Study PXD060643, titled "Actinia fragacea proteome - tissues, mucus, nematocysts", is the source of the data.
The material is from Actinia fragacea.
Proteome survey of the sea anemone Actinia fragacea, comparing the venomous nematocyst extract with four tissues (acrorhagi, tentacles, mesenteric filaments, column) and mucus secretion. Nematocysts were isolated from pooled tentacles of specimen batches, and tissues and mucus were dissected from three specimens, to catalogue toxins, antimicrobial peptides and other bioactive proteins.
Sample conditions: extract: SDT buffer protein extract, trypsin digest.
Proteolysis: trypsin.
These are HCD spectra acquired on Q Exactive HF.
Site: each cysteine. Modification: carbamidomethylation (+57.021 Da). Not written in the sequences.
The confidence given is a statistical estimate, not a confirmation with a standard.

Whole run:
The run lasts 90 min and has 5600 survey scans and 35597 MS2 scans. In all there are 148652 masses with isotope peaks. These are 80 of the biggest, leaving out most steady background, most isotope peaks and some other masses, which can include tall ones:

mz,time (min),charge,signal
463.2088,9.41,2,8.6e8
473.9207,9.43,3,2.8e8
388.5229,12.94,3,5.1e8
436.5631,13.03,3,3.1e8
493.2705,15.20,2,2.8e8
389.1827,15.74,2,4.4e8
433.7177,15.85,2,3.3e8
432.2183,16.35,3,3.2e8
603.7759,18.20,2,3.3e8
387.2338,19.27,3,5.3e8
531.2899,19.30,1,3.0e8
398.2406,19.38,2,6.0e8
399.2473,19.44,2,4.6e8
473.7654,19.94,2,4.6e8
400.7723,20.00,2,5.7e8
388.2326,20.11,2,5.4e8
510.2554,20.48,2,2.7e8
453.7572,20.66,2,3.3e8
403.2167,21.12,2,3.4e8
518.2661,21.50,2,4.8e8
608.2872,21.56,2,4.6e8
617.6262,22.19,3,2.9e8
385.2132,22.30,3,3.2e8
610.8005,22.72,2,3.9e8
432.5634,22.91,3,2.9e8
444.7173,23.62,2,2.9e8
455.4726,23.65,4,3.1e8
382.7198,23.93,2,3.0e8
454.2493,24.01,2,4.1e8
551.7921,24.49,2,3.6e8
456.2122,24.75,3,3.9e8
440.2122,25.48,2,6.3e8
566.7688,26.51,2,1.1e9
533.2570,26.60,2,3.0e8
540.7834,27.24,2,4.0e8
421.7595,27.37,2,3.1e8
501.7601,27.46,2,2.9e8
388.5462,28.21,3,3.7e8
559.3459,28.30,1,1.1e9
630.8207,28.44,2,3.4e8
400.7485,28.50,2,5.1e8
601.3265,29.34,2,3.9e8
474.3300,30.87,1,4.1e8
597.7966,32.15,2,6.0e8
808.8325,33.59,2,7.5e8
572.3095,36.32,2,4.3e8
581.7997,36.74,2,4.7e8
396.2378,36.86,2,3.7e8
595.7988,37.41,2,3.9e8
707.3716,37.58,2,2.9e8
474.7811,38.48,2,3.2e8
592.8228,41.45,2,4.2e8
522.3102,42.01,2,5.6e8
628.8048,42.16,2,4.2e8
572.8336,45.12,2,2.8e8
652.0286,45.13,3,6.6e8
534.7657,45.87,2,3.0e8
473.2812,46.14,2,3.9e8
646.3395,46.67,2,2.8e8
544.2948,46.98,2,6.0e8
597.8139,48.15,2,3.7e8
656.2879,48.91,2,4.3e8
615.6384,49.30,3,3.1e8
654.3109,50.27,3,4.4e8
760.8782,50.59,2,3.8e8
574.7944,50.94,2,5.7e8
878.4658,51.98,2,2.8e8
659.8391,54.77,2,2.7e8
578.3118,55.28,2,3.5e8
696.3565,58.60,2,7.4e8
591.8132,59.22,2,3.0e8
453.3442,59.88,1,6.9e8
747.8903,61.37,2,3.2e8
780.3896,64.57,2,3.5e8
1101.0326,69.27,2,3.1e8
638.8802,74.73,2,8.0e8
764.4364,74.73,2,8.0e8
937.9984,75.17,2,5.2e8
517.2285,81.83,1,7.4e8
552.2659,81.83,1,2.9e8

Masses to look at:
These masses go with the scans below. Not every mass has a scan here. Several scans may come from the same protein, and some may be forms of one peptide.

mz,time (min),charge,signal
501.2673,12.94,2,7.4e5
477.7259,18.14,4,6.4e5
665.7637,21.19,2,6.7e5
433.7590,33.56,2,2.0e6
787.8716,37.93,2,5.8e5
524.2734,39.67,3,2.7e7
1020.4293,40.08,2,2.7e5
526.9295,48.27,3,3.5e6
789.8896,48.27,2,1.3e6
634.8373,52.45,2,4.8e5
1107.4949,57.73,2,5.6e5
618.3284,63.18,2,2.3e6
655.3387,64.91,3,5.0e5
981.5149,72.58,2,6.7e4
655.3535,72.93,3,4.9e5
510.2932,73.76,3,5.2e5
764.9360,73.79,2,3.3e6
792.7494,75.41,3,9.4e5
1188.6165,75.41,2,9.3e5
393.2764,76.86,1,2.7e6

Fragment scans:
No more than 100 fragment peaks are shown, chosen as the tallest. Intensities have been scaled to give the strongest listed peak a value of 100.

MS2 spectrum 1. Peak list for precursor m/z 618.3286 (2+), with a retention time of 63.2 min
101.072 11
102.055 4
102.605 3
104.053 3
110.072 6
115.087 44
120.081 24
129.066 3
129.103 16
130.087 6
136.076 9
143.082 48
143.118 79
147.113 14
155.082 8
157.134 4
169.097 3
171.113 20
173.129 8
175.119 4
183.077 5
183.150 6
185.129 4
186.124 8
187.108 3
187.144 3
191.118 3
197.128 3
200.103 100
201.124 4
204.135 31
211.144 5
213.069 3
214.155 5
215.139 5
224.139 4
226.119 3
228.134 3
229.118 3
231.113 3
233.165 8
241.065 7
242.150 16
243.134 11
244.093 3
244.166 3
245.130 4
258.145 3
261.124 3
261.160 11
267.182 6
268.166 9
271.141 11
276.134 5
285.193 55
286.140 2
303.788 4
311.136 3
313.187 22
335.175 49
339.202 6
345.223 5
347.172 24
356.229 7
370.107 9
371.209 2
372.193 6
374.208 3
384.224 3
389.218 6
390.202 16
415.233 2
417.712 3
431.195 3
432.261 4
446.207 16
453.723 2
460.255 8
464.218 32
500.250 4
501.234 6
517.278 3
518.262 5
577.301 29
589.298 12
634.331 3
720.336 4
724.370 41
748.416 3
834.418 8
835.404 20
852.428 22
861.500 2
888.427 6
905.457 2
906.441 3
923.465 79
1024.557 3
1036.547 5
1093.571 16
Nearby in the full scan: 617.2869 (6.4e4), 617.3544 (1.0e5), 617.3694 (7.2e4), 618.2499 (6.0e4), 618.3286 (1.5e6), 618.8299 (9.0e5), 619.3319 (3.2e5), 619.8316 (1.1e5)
Fragment annotation: 101.072 is immonium Q; 102.055 is immonium E; 104.053 is immonium M; 115.087 is a2; 120.081 is immonium F; 129.066 is int AG; 129.103 is y1-H2O; 130.087 is y1-NH3; 143.082 is b2; 143.118 is int GI-CO; 147.113 is y1; 157.134 is int IA-CO; 171.113 is int GI; 185.129 is int IA; 186.124 is y2-H2O; 187.108 is y2-NH3; 200.103 is b3; 204.135 is y2; 215.139 is int LE-CO; 233.165 is int FL-CO; 242.150 is int AGI; 243.134 is int LE; 261.160 is int FL; 276.134 is int QF; 285.193 is a4; 313.187 is b4; 335.175 is y3; 347.172 is int AQF; 356.229 is a5; 372.193 is int FLE-H2O; 384.224 is b5; 389.218 is int QFL; 390.202 is int FLE; 417.712 is y7-H2O²⁺; 431.195 is int LEMG; 446.207 is y4-H2O; 453.723 is y8-NH3²⁺; 460.255 is int IAQF; 464.218 is y4; 518.262 is int QFLE; 577.301 is y5; 724.370 is y6; 834.418 is y7-H2O; 835.404 is y7-NH3; 852.428 is y7; 905.457 is y8-H2O; 906.441 is y8-NH3; 923.465 is y8; 1036.547 is y9; 1093.571 is y10
Assignment: AAGIAQFLEMGK (99%)

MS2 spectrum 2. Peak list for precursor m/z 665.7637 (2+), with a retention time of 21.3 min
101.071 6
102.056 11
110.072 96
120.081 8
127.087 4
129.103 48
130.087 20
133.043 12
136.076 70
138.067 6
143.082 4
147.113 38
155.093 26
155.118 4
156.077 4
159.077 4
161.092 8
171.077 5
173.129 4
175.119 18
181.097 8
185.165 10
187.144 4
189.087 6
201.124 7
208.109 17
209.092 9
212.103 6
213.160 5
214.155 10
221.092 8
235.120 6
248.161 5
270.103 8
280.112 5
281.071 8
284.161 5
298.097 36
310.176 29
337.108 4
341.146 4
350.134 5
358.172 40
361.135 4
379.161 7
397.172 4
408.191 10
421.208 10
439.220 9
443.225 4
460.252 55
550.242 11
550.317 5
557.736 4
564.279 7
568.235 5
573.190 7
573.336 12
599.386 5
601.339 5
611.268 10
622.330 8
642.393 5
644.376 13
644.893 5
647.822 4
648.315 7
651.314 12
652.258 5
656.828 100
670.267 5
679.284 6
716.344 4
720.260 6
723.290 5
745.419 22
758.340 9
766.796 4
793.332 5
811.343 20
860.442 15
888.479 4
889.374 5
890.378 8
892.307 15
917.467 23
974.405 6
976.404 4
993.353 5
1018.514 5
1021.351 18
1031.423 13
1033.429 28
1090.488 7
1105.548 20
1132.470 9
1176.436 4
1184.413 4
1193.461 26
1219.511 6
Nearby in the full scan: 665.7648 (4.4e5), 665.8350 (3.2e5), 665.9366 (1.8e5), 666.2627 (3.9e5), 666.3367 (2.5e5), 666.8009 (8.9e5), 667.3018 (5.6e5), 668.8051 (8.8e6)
Fragment annotation: nothing assigned
Assignment: no reliable match

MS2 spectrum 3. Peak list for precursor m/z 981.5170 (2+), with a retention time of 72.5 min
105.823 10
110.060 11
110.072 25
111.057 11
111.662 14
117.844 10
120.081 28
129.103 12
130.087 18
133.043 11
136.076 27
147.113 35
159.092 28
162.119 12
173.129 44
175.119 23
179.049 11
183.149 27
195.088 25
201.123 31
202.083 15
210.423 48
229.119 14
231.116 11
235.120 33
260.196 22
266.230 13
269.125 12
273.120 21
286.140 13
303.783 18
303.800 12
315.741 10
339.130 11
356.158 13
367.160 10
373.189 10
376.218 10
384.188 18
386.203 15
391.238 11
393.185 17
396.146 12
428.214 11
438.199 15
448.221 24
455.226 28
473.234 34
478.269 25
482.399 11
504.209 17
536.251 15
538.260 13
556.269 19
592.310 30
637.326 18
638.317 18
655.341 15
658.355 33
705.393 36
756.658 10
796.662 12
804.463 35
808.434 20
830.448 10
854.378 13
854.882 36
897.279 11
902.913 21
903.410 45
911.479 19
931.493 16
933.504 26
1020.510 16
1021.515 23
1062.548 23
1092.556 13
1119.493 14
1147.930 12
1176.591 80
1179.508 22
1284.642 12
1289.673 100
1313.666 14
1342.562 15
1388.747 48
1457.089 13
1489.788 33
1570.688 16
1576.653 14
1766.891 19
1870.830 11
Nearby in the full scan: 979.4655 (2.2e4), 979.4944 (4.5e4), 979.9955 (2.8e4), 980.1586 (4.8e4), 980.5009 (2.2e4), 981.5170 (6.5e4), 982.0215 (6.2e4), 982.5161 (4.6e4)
Fragment annotation: 129.103 is y1-H2O; 130.087 is y1-NH3; 147.113 is y1; 173.129 is a2; 201.123 is b2; 260.196 is y2; 273.120 is int SNA; 384.188 is b4-H2O; 386.203 is int LSNA; 391.238 is y3; 455.226 is b5-H2O; 473.234 is b5; 478.269 is y4; 556.269 is b6-H2O; 592.310 is y5; 655.341 is b7-H2O; 705.393 is y6; 804.463 is y7; 933.504 is y8; 1062.548 is y9; 1176.591 is y10; 1289.673 is y11; 1388.747 is y12; 1489.788 is y13
Assignment: SLSNATVINEEVLNSMLK (99%)

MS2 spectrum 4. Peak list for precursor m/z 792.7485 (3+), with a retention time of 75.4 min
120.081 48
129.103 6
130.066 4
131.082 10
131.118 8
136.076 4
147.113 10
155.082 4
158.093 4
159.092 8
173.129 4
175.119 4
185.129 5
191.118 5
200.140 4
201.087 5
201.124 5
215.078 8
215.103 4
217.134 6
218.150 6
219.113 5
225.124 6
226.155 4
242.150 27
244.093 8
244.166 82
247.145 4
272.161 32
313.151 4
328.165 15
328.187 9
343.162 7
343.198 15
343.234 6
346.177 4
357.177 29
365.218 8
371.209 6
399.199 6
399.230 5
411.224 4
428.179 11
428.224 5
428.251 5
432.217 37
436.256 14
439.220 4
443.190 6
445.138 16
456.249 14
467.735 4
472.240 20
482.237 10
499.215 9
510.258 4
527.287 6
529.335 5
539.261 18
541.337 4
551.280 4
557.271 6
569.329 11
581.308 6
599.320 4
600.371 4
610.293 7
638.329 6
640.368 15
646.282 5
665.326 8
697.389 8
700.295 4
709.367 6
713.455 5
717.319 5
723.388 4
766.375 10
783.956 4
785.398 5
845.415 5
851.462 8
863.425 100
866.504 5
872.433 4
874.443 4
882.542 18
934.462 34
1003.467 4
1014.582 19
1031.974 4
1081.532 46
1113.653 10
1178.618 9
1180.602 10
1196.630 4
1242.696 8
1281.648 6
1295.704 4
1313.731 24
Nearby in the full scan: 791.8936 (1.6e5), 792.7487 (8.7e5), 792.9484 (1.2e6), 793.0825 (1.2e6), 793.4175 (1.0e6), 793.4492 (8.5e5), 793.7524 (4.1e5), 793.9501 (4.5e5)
Fragment annotation: 120.081 is immonium F; 129.103 is y1-H2O; 147.113 is y1; 155.082 is int GP; 185.129 is int LA; 191.118 is int FA-CO; 200.140 is y2-H2O; 201.124 is y2-NH3; 215.103 is int DV; 218.150 is y2; 219.113 is int FA; 225.124 is b2-NH3; 242.150 is b2; 244.093 is int QD; 247.145 is int VF; 313.151 is int PTN; 328.165 is int PFT-H2O; 328.187 is int DVL; 343.162 is int QDV; 346.177 is int PFT; 357.177 is b3; 365.218 is y3; 428.179 is int PTNN[Deamidated]; 428.251 is a4; 432.217 is y8²⁺; 436.256 is y4; 439.220 is b4-NH3; 456.249 is b4; 467.735 is y9²⁺; 499.215 is int PTNN[Deamidated]A; 541.337 is a5; 551.280 is y5; 569.329 is b5; 599.320 is int PGPFTV; 640.368 is b6; 646.282 is int PTNN[Deamidated]AF; 665.326 is y6; 697.389 is b7; 766.375 is y7; 845.415 is y8-H2O; 851.462 is b9; 863.425 is y8; 934.462 is y9; 1081.532 is y10; 1178.618 is b12-H2O; 1180.602 is y11; 1196.630 is b12; 1281.648 is y12; 1295.704 is b13
Assignment: LQDVLAGPGPFTVFAPTNN[Deamidated]AFAK (95%)

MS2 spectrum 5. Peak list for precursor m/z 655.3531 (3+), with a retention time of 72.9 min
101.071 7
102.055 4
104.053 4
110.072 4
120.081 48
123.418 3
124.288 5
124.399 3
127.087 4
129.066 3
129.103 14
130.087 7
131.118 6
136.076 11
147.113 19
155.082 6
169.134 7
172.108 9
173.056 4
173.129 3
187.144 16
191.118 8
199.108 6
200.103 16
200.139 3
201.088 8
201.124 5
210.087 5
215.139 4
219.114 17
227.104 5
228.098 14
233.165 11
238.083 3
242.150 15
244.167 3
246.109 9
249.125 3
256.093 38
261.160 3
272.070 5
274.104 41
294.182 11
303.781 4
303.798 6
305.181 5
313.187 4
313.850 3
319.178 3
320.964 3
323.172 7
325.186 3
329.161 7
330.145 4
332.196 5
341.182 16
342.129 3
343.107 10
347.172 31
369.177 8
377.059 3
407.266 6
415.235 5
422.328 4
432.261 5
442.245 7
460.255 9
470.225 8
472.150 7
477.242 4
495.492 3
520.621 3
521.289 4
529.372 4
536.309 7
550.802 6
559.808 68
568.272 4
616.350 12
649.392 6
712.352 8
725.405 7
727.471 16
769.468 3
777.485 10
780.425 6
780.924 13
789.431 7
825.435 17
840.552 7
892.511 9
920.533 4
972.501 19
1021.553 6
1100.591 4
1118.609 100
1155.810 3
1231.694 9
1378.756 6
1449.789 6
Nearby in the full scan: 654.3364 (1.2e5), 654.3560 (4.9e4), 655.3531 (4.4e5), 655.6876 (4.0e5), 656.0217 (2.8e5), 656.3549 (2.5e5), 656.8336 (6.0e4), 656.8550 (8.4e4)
Fragment annotation: 101.071 is immonium Q; 102.055 is immonium E; 120.081 is immonium F; 129.103 is y1-H2O; 130.087 is y1-NH3; 147.113 is y1; 172.108 is int QA-CO; 173.056 is b2; 187.144 is int TI-CO; 191.118 is int AF-CO; 199.108 is int PE-CO; 200.103 is int QA; 215.139 is int TI; 219.114 is int AF; 227.104 is int PE; 233.165 is int FI-CO; 242.150 is int IQ; 246.109 is a3; 256.093 is b3-H2O; 261.160 is int FI; 274.104 is b3; 294.182 is y2; 313.187 is int IQA; 332.196 is int AFI; 342.129 is int PED; 347.172 is int QAF; 369.177 is b4-H2O; 407.266 is y3; 460.255 is int IQAF; 470.225 is int PEDK; 536.309 is y4; 550.802 is y9-H2O²⁺; 559.808 is y9²⁺; 568.272 is b6-H2O; 616.350 is y10²⁺; 649.392 is y5; 712.352 is int PEDKLE; 725.405 is y12²⁺; 777.485 is y6; 780.425 is y13-H2O²⁺; 780.924 is y13-NH3²⁺; 789.431 is y13²⁺; 892.511 is y7; 1021.553 is y8; 1100.591 is y9-H2O; 1118.609 is y9; 1231.694 is y10; 1378.756 is y11; 1449.789 is y12
Assignment: DGTIQAFIPEDKLELFK (99%)

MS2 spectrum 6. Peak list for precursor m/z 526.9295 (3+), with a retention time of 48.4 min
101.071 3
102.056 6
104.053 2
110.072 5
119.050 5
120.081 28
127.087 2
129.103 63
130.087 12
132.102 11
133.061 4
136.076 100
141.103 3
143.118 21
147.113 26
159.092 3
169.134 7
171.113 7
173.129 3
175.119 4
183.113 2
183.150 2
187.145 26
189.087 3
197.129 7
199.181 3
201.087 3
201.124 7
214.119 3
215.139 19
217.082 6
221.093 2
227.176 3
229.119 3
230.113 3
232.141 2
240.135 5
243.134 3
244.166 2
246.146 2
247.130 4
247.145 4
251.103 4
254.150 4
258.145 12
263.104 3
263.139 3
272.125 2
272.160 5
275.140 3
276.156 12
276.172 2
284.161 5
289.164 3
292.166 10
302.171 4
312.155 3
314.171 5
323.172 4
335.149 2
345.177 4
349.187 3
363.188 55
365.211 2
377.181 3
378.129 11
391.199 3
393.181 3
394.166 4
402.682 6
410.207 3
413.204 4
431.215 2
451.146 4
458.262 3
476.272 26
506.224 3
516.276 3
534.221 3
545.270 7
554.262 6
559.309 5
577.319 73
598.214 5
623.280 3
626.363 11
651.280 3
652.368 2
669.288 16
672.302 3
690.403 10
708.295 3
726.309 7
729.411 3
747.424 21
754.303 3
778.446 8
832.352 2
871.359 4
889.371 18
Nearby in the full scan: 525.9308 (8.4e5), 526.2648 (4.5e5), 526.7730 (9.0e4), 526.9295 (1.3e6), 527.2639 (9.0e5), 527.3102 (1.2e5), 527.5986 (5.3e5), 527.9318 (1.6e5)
Fragment annotation: 102.056 is immonium E; 120.081 is immonium F; 129.103 is y1-H2O; 130.087 is y1-NH3; 136.076 is immonium Y; 143.118 is int GI-CO; 147.113 is y1; 171.113 is int GI; 173.129 is int LS-CO; 183.113 is int LS-H2O; 187.145 is int IT-CO; 189.087 is int SE-CO; 197.129 is int IT-H2O; 201.124 is int LS; 215.139 is int IT; 217.082 is int SE; 221.093 is int YG; 254.150 is int GIT-H2O; 258.145 is y2-H2O; 263.104 is int FD; 272.160 is int GIT; 275.140 is b2-NH3; 276.156 is y2; 276.172 is int KF; 284.161 is int TLS-H2O; 289.164 is y5²⁺; 292.166 is b2; 302.171 is int TLS; 335.149 is b5²⁺; 345.177 is y3-H2O; 363.188 is y3; 365.211 is y7-H2O²⁺; 378.129 is int FDD; 391.199 is int KFD; 431.215 is int TLSE; 451.146 is int DDYG; 458.262 is y4-H2O; 476.272 is y4; 506.224 is int KFDD; 554.262 is b4; 559.309 is y5-H2O; 577.319 is y5; 651.280 is b5-H2O; 669.288 is b5; 690.403 is y6; 729.411 is y7-H2O; 747.424 is y7; 832.352 is b6; 871.359 is b7-H2O; 889.371 is b7
Assignment: YKFDDYGITLSEK (99%)

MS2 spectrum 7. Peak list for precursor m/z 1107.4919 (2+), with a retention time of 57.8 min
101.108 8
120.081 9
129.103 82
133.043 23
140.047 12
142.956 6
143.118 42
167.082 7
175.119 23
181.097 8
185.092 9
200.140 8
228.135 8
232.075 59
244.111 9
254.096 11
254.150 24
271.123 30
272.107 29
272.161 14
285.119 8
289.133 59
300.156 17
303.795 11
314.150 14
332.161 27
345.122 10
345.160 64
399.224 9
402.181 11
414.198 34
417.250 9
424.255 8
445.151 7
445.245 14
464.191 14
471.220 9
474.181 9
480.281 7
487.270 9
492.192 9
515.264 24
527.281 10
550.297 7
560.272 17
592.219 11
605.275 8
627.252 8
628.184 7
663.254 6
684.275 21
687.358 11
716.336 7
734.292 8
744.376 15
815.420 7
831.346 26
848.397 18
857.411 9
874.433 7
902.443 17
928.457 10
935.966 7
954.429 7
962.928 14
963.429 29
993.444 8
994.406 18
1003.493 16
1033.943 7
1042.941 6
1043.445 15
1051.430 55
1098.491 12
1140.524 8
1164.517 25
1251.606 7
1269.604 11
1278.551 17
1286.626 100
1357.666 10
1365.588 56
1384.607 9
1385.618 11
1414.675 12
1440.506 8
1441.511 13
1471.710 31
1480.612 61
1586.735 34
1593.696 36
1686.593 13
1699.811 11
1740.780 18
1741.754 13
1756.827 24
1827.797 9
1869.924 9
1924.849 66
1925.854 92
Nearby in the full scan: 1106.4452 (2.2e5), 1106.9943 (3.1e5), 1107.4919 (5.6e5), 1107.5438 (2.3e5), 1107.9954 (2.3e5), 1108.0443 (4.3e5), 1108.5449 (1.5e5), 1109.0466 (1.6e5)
Fragment annotation: 101.108 is a1; 120.081 is immonium F; 133.043 is immonium C(cam); 175.119 is y1; 271.123 is b2-H2O; 272.107 is b2-NH3; 289.133 is b2; 314.150 is int PSF-H2O; 332.161 is int PSF; 345.122 is int CPS; 445.245 is int PSFL; 464.191 is y3; 492.192 is int CPSF; 560.272 is int PSFLD; 627.252 is y4; 684.275 is y5; 716.336 is b6-NH3; 831.346 is y6; 848.397 is b7; 962.928 is y16²⁺; 963.429 is y16²⁺ M+1; 994.406 is y7; 1033.943 is y17-H2O²⁺; 1042.941 is y17²⁺; 1043.445 is y17²⁺ M+1; 1051.430 is y8; 1098.491 is precursor-NH3²⁺; 1164.517 is y9; 1278.551 is y10; 1365.588 is y11; 1480.612 is y12; 1586.735 is b14; 1593.696 is y13; 1740.780 is y14; 1827.797 is y15; 1924.849 is y16; 1925.854 is y16 M+1
Assignment: KCPSFLDSNLGYFGYCER picked at isotope +1 (99%)

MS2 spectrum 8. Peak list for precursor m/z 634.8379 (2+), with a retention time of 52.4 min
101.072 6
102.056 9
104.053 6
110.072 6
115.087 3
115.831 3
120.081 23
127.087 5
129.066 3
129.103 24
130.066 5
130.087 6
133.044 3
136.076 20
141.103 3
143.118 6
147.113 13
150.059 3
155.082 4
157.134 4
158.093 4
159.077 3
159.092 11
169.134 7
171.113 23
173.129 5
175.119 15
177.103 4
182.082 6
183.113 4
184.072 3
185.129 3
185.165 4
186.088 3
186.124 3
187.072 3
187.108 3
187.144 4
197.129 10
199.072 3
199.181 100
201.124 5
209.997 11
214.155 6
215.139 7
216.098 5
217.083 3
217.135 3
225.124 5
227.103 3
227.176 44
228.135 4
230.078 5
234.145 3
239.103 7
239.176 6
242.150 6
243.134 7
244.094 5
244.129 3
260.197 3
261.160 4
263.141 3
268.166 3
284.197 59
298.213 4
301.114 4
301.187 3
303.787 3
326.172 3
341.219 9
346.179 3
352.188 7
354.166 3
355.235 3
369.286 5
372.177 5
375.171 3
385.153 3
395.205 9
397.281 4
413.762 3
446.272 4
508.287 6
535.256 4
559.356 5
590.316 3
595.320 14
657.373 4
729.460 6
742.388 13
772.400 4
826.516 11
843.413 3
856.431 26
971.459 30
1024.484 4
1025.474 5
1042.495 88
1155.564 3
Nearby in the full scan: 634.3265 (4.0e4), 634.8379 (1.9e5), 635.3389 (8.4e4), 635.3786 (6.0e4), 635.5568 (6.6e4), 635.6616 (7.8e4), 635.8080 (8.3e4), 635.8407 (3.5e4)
Fragment annotation: 120.081 is immonium F; 136.076 is immonium Y; 143.118 is int LG-CO; 157.134 is int IA-CO; 158.093 is y1-NH3; 159.077 is int AN[Deamidated]-CO; 171.113 is int LG; 173.129 is int SL-CO; 175.119 is y1; 183.113 is int SL-H2O; 185.129 is int IA; 187.072 is int AN[Deamidated]; 199.181 is a2; 201.124 is int SL; 227.176 is b2; 230.078 is int N[Deamidated]N; 298.213 is b3; 301.114 is int AN[Deamidated]N; 395.205 is y3; 508.287 is y4; 595.320 is y5; 742.388 is y6; 856.431 is y7; 971.459 is y8; 1024.484 is y9-H2O; 1025.474 is y9-NH3; 1042.495 is y9
Assignment: LIAN[Deamidated]NFSLGYR (99%)

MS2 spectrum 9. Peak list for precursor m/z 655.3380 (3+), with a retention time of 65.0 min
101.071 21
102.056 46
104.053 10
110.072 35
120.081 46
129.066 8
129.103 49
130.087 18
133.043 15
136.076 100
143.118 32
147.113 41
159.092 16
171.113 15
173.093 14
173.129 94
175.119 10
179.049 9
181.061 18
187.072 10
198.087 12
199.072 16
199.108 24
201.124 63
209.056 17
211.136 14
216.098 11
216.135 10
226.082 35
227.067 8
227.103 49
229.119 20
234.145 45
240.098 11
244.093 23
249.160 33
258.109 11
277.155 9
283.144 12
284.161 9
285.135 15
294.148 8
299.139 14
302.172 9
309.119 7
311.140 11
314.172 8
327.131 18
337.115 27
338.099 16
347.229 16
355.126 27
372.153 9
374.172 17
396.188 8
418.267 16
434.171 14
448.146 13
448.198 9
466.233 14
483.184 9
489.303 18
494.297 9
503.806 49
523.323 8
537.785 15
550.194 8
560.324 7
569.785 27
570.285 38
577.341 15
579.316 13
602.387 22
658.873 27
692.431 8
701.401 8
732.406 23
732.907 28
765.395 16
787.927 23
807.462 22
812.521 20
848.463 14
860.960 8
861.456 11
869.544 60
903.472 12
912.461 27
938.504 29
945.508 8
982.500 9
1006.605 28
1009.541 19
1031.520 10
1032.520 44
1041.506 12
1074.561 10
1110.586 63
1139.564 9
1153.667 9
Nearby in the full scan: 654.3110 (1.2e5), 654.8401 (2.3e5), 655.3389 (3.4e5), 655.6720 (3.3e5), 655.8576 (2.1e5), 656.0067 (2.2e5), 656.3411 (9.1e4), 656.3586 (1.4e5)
Fragment annotation: 101.071 is immonium Q; 102.056 is a1; 110.072 is immonium H; 120.081 is immonium F; 129.103 is y1-H2O; 130.087 is y1-NH3; 136.076 is immonium Y; 147.113 is y1; 201.124 is y4-NH3²⁺; 216.098 is a2; 216.135 is y2-H2O; 226.082 is b2-H2O; 227.067 is b2-NH3; 234.145 is y2; 240.098 is int EQ-H2O; 244.093 is b2; 258.109 is int EQ; 283.144 is int FY-CO; 285.135 is int FH; 311.140 is int FY; 347.229 is y3; 355.126 is b3-H2O; 372.153 is int NEQ; 418.267 is y4; 448.198 is int YFH; 483.184 is b4-H2O; 489.303 is y5; 503.806 is y10²⁺; 577.341 is y11²⁺; 602.387 is y6; 658.873 is y12²⁺; 732.406 is y13²⁺; 732.907 is y13²⁺ M+1; 787.927 is y14-NH3²⁺; 812.521 is y8; 860.960 is y15²⁺; 861.456 is y15²⁺ M+1; 869.544 is y9; 982.500 is precursor²⁺; 1006.605 is y10; 1153.667 is y11
Assignment: ENEQFYFHGPILAALSK (99%)
Probable co-eluting peptide: TVTAMDVVYALK (2+, m/z 655.86): 302.172 is b3; 494.297 is y4; 692.431 is y6; 807.462 is y7; 938.504 is y8; 1009.541 is y9; 1110.586 is y10

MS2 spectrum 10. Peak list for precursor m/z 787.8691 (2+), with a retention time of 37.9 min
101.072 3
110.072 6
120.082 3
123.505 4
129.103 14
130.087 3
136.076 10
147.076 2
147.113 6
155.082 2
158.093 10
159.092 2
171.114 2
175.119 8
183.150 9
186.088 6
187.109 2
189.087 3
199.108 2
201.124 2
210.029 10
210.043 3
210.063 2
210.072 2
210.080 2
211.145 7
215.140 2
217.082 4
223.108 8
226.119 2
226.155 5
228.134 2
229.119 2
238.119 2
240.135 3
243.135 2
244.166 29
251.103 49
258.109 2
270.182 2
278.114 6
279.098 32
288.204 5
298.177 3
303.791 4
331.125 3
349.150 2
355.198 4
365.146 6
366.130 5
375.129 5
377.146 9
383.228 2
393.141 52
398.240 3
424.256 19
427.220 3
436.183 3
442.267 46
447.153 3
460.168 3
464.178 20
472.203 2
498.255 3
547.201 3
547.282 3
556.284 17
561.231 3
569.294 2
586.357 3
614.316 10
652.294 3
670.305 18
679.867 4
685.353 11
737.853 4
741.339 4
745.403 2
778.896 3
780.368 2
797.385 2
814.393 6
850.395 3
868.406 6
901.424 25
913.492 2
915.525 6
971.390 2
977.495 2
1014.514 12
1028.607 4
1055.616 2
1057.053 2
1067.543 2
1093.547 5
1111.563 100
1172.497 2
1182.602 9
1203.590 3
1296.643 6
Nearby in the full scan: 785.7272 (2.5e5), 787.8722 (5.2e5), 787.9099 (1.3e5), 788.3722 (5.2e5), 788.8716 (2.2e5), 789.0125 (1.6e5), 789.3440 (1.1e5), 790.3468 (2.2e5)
Fragment annotation: nothing assigned
Assignment: none found

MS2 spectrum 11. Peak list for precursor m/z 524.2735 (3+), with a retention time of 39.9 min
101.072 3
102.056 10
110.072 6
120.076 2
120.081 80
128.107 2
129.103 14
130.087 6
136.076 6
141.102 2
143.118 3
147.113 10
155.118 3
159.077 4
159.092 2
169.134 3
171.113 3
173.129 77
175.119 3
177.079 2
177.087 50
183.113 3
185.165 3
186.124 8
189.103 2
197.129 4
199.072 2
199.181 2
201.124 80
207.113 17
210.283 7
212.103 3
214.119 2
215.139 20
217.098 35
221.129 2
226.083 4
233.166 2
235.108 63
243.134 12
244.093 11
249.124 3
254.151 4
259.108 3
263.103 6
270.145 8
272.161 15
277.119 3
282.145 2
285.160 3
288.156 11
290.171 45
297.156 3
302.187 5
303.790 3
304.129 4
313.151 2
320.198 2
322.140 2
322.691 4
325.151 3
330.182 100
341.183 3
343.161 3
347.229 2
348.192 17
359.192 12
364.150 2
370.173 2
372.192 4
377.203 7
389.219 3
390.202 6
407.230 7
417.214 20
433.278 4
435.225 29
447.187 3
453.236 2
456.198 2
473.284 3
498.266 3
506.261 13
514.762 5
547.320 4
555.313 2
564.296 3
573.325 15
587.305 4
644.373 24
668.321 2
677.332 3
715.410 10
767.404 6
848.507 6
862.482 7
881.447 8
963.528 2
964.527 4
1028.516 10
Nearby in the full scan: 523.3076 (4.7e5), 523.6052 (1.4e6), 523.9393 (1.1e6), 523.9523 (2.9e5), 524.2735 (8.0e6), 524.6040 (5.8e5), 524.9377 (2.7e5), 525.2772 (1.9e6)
Fragment annotation: 102.056 is immonium E; 120.081 is immonium F; 129.103 is y1-H2O; 130.087 is y1-NH3; 147.113 is y1; 215.139 is a2; 243.134 is b2; 322.691 is y6²⁺; 372.192 is b3-H2O; 390.202 is b3; 433.278 is y4; 547.320 is y5; 644.373 is y6; 715.410 is y7; 862.482 is y8; 963.528 is y9; 964.527 is y9 M+1
Assignment: LEFDTTFAPNTGKK picked at isotope +2 (99%)

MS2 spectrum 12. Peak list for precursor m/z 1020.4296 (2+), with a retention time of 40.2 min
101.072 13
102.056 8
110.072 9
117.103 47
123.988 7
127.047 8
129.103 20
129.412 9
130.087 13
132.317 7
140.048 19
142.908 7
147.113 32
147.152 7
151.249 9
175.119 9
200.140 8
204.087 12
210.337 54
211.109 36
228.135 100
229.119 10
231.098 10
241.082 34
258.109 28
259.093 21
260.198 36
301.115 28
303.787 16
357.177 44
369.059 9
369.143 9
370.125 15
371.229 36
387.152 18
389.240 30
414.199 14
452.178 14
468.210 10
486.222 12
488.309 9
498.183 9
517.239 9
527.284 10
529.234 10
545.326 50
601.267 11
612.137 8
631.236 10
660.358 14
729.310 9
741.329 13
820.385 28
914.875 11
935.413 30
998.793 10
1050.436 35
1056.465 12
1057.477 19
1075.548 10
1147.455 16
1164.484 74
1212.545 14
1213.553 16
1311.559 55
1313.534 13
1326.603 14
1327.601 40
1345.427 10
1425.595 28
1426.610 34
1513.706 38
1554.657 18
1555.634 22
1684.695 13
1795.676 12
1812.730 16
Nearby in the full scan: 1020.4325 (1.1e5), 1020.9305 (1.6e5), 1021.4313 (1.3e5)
Fragment annotation: 101.072 is immonium Q; 102.056 is immonium E; 129.103 is y1-H2O; 130.087 is y1-NH3; 147.113 is y1; 200.140 is a2; 211.109 is b2-NH3; 228.135 is b2; 229.119 is int VE; 231.098 is int EE-CO; 241.082 is int EE-H2O; 258.109 is int QE; 259.093 is int EE; 260.198 is y2; 357.177 is b3; 369.143 is int QEE-H2O; 371.229 is y3-H2O; 387.152 is int QEE; 389.240 is y3; 468.210 is y8²⁺; 486.222 is b4; 488.309 is y4; 545.326 is y5; 660.358 is y6; 729.310 is b6; 820.385 is y7; 935.413 is y8; 1050.436 is y9; 1147.455 is y10-NH3; 1164.484 is y10; 1311.559 is y11; 1425.595 is y12; 1426.610 is y12 M+1; 1554.657 is y13; 1795.676 is y15-NH3; 1812.730 is y15
Assignment: VQEEENFNDDCDGVELK (99%)

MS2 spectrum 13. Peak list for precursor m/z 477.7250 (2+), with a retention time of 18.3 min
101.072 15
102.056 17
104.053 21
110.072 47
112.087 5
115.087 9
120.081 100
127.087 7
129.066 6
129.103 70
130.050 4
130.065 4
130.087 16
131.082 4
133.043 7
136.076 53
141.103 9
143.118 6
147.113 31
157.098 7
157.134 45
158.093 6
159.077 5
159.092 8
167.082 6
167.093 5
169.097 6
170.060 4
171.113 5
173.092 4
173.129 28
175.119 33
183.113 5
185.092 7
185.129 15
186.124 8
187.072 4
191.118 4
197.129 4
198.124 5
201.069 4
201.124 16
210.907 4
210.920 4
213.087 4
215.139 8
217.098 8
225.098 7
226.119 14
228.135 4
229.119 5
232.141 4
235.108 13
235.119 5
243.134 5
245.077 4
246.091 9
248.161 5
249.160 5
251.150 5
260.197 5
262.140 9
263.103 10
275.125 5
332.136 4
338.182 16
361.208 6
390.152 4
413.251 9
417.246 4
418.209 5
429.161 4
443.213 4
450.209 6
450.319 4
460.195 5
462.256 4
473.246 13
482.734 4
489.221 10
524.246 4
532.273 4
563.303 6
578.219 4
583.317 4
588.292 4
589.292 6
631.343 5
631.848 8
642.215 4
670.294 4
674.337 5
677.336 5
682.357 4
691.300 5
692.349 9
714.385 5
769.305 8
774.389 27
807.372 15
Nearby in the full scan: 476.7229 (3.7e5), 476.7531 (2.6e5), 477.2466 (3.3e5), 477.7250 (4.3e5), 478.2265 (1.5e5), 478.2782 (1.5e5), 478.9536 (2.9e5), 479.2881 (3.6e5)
Fragment annotation: 102.056 is immonium E; 120.081 is immonium F; 129.103 is y1-H2O; 130.087 is y1-NH3; 147.113 is y1; 235.108 is a2; 262.140 is y2; 263.103 is b2; 361.208 is y3; 462.256 is y4; 563.303 is y5; 674.337 is y6-H2O; 692.349 is y6; 807.372 is y7
Assignment: FDETTVDK (99%)

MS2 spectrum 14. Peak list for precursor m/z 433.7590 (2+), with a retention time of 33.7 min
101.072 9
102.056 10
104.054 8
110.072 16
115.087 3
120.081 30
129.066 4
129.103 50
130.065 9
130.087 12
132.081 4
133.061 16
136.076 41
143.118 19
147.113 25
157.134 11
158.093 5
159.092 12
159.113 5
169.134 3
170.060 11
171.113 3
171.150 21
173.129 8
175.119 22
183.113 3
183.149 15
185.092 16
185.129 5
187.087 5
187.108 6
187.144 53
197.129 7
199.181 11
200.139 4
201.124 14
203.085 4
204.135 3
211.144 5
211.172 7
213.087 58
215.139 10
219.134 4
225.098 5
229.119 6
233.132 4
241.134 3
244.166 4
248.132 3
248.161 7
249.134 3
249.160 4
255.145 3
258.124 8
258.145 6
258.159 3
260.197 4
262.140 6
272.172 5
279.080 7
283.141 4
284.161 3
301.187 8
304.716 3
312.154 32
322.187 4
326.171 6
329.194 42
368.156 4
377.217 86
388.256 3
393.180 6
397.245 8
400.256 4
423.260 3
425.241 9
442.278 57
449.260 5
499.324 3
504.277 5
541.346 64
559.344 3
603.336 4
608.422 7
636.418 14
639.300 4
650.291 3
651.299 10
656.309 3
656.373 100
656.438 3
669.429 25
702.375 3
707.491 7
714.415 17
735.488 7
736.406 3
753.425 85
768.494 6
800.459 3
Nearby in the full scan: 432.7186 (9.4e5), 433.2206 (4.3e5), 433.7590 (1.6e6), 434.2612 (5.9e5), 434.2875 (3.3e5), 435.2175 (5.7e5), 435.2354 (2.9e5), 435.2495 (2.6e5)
Fragment annotation: 158.093 is y1-NH3; 175.119 is y1; 183.149 is a2; 211.144 is b2; 255.145 is y2-NH3; 272.172 is y2; 312.154 is int PDV; 326.171 is b3; 329.194 is y3; 377.217 is y7²⁺; 397.245 is a4; 425.241 is b4; 442.278 is y4; 541.346 is y5; 656.373 is y6; 736.406 is y7-NH3; 753.425 is y7
Assignment: IPDVIGPR (90%) / LPDVIGPR (10%)
These differ only by I and L, which have the same mass.

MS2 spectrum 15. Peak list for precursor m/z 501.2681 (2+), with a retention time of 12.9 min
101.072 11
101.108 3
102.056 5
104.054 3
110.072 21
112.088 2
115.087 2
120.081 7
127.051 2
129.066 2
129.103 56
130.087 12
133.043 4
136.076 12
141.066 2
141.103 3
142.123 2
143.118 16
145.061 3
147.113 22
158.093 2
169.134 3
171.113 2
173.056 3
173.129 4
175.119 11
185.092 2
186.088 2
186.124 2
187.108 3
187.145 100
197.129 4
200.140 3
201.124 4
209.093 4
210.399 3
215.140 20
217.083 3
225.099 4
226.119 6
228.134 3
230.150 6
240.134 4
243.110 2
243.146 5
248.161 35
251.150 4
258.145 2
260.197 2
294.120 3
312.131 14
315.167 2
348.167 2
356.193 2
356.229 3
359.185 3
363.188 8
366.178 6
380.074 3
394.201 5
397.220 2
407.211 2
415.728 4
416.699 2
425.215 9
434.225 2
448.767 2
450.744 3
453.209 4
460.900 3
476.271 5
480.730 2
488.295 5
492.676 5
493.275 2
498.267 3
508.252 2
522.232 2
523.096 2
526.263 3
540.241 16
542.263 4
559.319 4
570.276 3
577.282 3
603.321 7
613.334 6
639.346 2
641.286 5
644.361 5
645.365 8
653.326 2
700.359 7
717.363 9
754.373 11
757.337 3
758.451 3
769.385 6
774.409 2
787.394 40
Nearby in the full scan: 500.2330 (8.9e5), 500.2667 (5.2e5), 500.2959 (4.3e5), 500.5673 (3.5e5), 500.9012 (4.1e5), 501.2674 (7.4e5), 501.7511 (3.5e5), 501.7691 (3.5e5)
Fragment annotation: 101.108 is immonium K; 110.072 is immonium H; 129.103 is y1-H2O; 130.087 is y1-NH3; 147.113 is y1; 173.129 is int LS-CO; 187.145 is a2; 197.129 is b2-H2O; 201.124 is int LS; 215.140 is b2; 217.083 is int DT; 225.099 is int SH; 230.150 is y2-H2O; 248.161 is y2; 251.150 is int HI; 294.120 is int SSH-H2O; 312.131 is int SSH; 363.188 is y3; 366.178 is int HID; 394.201 is y7²⁺; 425.215 is int LSSH; 450.744 is y8²⁺; 453.209 is int SHID; 476.271 is y4; 498.267 is a5; 508.252 is b5-H2O; 526.263 is b5; 613.334 is y5; 639.346 is b6; 700.359 is y6; 754.373 is b7; 769.385 is y7-H2O; 787.394 is y7
Assignment: TLSSHIDTK (99%)

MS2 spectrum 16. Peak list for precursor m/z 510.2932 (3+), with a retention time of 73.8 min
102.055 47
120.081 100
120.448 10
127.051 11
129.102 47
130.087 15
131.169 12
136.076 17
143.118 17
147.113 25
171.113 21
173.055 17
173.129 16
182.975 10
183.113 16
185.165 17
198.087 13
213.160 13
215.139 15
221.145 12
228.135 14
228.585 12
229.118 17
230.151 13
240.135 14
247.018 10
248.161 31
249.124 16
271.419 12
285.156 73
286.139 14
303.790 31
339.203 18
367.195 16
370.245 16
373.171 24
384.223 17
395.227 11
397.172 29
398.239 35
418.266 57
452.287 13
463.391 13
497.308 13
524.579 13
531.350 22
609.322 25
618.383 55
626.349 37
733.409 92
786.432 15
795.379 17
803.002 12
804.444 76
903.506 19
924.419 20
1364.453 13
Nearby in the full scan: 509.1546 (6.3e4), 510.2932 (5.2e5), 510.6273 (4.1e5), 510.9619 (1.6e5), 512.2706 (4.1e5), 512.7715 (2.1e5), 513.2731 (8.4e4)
Fragment annotation: 102.055 is immonium E; 129.102 is y1-H2O; 130.087 is y1-NH3; 143.118 is a2; 147.113 is y1; 171.113 is b2; 185.165 is int IV-CO; 213.160 is int IV; 215.139 is int LT; 228.135 is int NI; 229.118 is int VE; 230.151 is y2-H2O; 248.161 is y2; 285.156 is b3; 286.139 is int VAD; 370.245 is a4; 373.171 is int VADS; 384.223 is int GNIV; 398.239 is b4; 418.266 is y4; 497.308 is b5; 531.350 is y5; 609.322 is b6-NH3; 618.383 is y6; 626.349 is b6; 733.409 is y7; 786.432 is y8-H2O; 804.444 is y8; 903.506 is y9
Assignment: LGNIVEVADSLGLTK (99%)

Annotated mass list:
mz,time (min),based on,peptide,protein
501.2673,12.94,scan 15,TLSSHIDTK,Voltage-dependent anion-selective channel protein 2-like (A0A6P8ICS7)
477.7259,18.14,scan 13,FDETTVDK,Uncharacterized protein LOC116306027 (A0A6P8J2N0)
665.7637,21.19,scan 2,unlabelled,-
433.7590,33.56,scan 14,IPDVIGPR,Uncharacterized protein LOC116306027 (A0A6P8J2N0)
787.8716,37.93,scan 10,unlabelled,-
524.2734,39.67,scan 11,LEFDTTFAPNTGKK picked at isotope +2,Voltage-dependent anion-selective channel protein 2-like (A0A6P8ICS7)
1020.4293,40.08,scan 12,VQEEENFNDDCDGVELK,Uncharacterized protein LOC116304920 (A0A6P8IU57)
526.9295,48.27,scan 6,YKFDDYGITLSEK,Voltage-dependent anion-selective channel protein 2-like (A0A6P8ICS7)
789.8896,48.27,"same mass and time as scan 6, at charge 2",YKFDDYGITLSEK,Voltage-dependent anion-selective channel protein 2-like (A0A6P8ICS7)
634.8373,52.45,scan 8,LIAN[Deamidated]NFSLGYR,Voltage-dependent anion-selective channel protein 2-like (A0A6P8ICS7)
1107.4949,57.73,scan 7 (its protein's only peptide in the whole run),KCPSFLDSNLGYFGYCER picked at isotope +1,Uncharacterized protein LOC116302490 isoform X2 (A0A6P8IM15) (rests on one peptide)
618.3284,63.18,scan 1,AAGIAQFLEMGK,LOW QUALITY PROTEIN: transforming growth factor-beta-induced protein ig-h3-like (A0A6P8JA81)
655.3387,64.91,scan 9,ENEQFYFHGPILAALSK,Uncharacterized protein LOC116304920 (A0A6P8IU57)
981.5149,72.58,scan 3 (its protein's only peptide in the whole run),SLSNATVINEEVLNSMLK,Signal recognition particle 54 kDa protein (A0A6P8JAB2) (rests on one peptide)
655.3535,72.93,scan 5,DGTIQAFIPEDKLELFK,Uncharacterized protein LOC116306027 (A0A6P8J2N0)
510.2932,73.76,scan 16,LGNIVEVADSLGLTK,LOW QUALITY PROTEIN: transforming growth factor-beta-induced protein ig-h3-like (A0A6P8JA81)
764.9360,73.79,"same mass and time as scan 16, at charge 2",LGNIVEVADSLGLTK,LOW QUALITY PROTEIN: transforming growth factor-beta-induced protein ig-h3-like (A0A6P8JA81)
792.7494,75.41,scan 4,LQDVLAGPGPFTVFAPTNN[Deamidated]AFAK,LOW QUALITY PROTEIN: transforming growth factor-beta-induced protein ig-h3-like (A0A6P8JA81)
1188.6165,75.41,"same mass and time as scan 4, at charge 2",LQDVLAGPGPFTVFAPTNN[Deamidated]AFAK,LOW QUALITY PROTEIN: transforming growth factor-beta-induced protein ig-h3-like (A0A6P8JA81)
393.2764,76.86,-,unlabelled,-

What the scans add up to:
- Scans 1, 4 and 16: 3 peptides of LOW QUALITY PROTEIN: transforming growth factor-beta-induced protein ig-h3-like (LOC116308386, A0A6P8JA81, Actinia tenebrosa). These scans cover residues 192-214, 355-369 and 376-387 of its 588 residues.
- Scans 5, 13 and 14: 3 peptides of Uncharacterized protein LOC116306027 (LOC116306027, A0A6P8J2N0, Actinia tenebrosa). These scans cover residues 198-205, 294-301 and 355-371 of its 392 residues.
- Scans 6, 8, 11 and 15: 4 peptides of Voltage-dependent anion-selective channel protein 2-like (LOC116298539, A0A6P8ICS7, Actinia tenebrosa). These scans cover residues 63-75, 98-111, 165-175 and 259-267 of its 284 residues.
- Scans 9 and 12: 2 peptides of Uncharacterized protein LOC116304920 (LOC116304920, A0A6P8IU57, Actinia tenebrosa). These scans cover residues 61-77 and 149-165 of its 923 residues.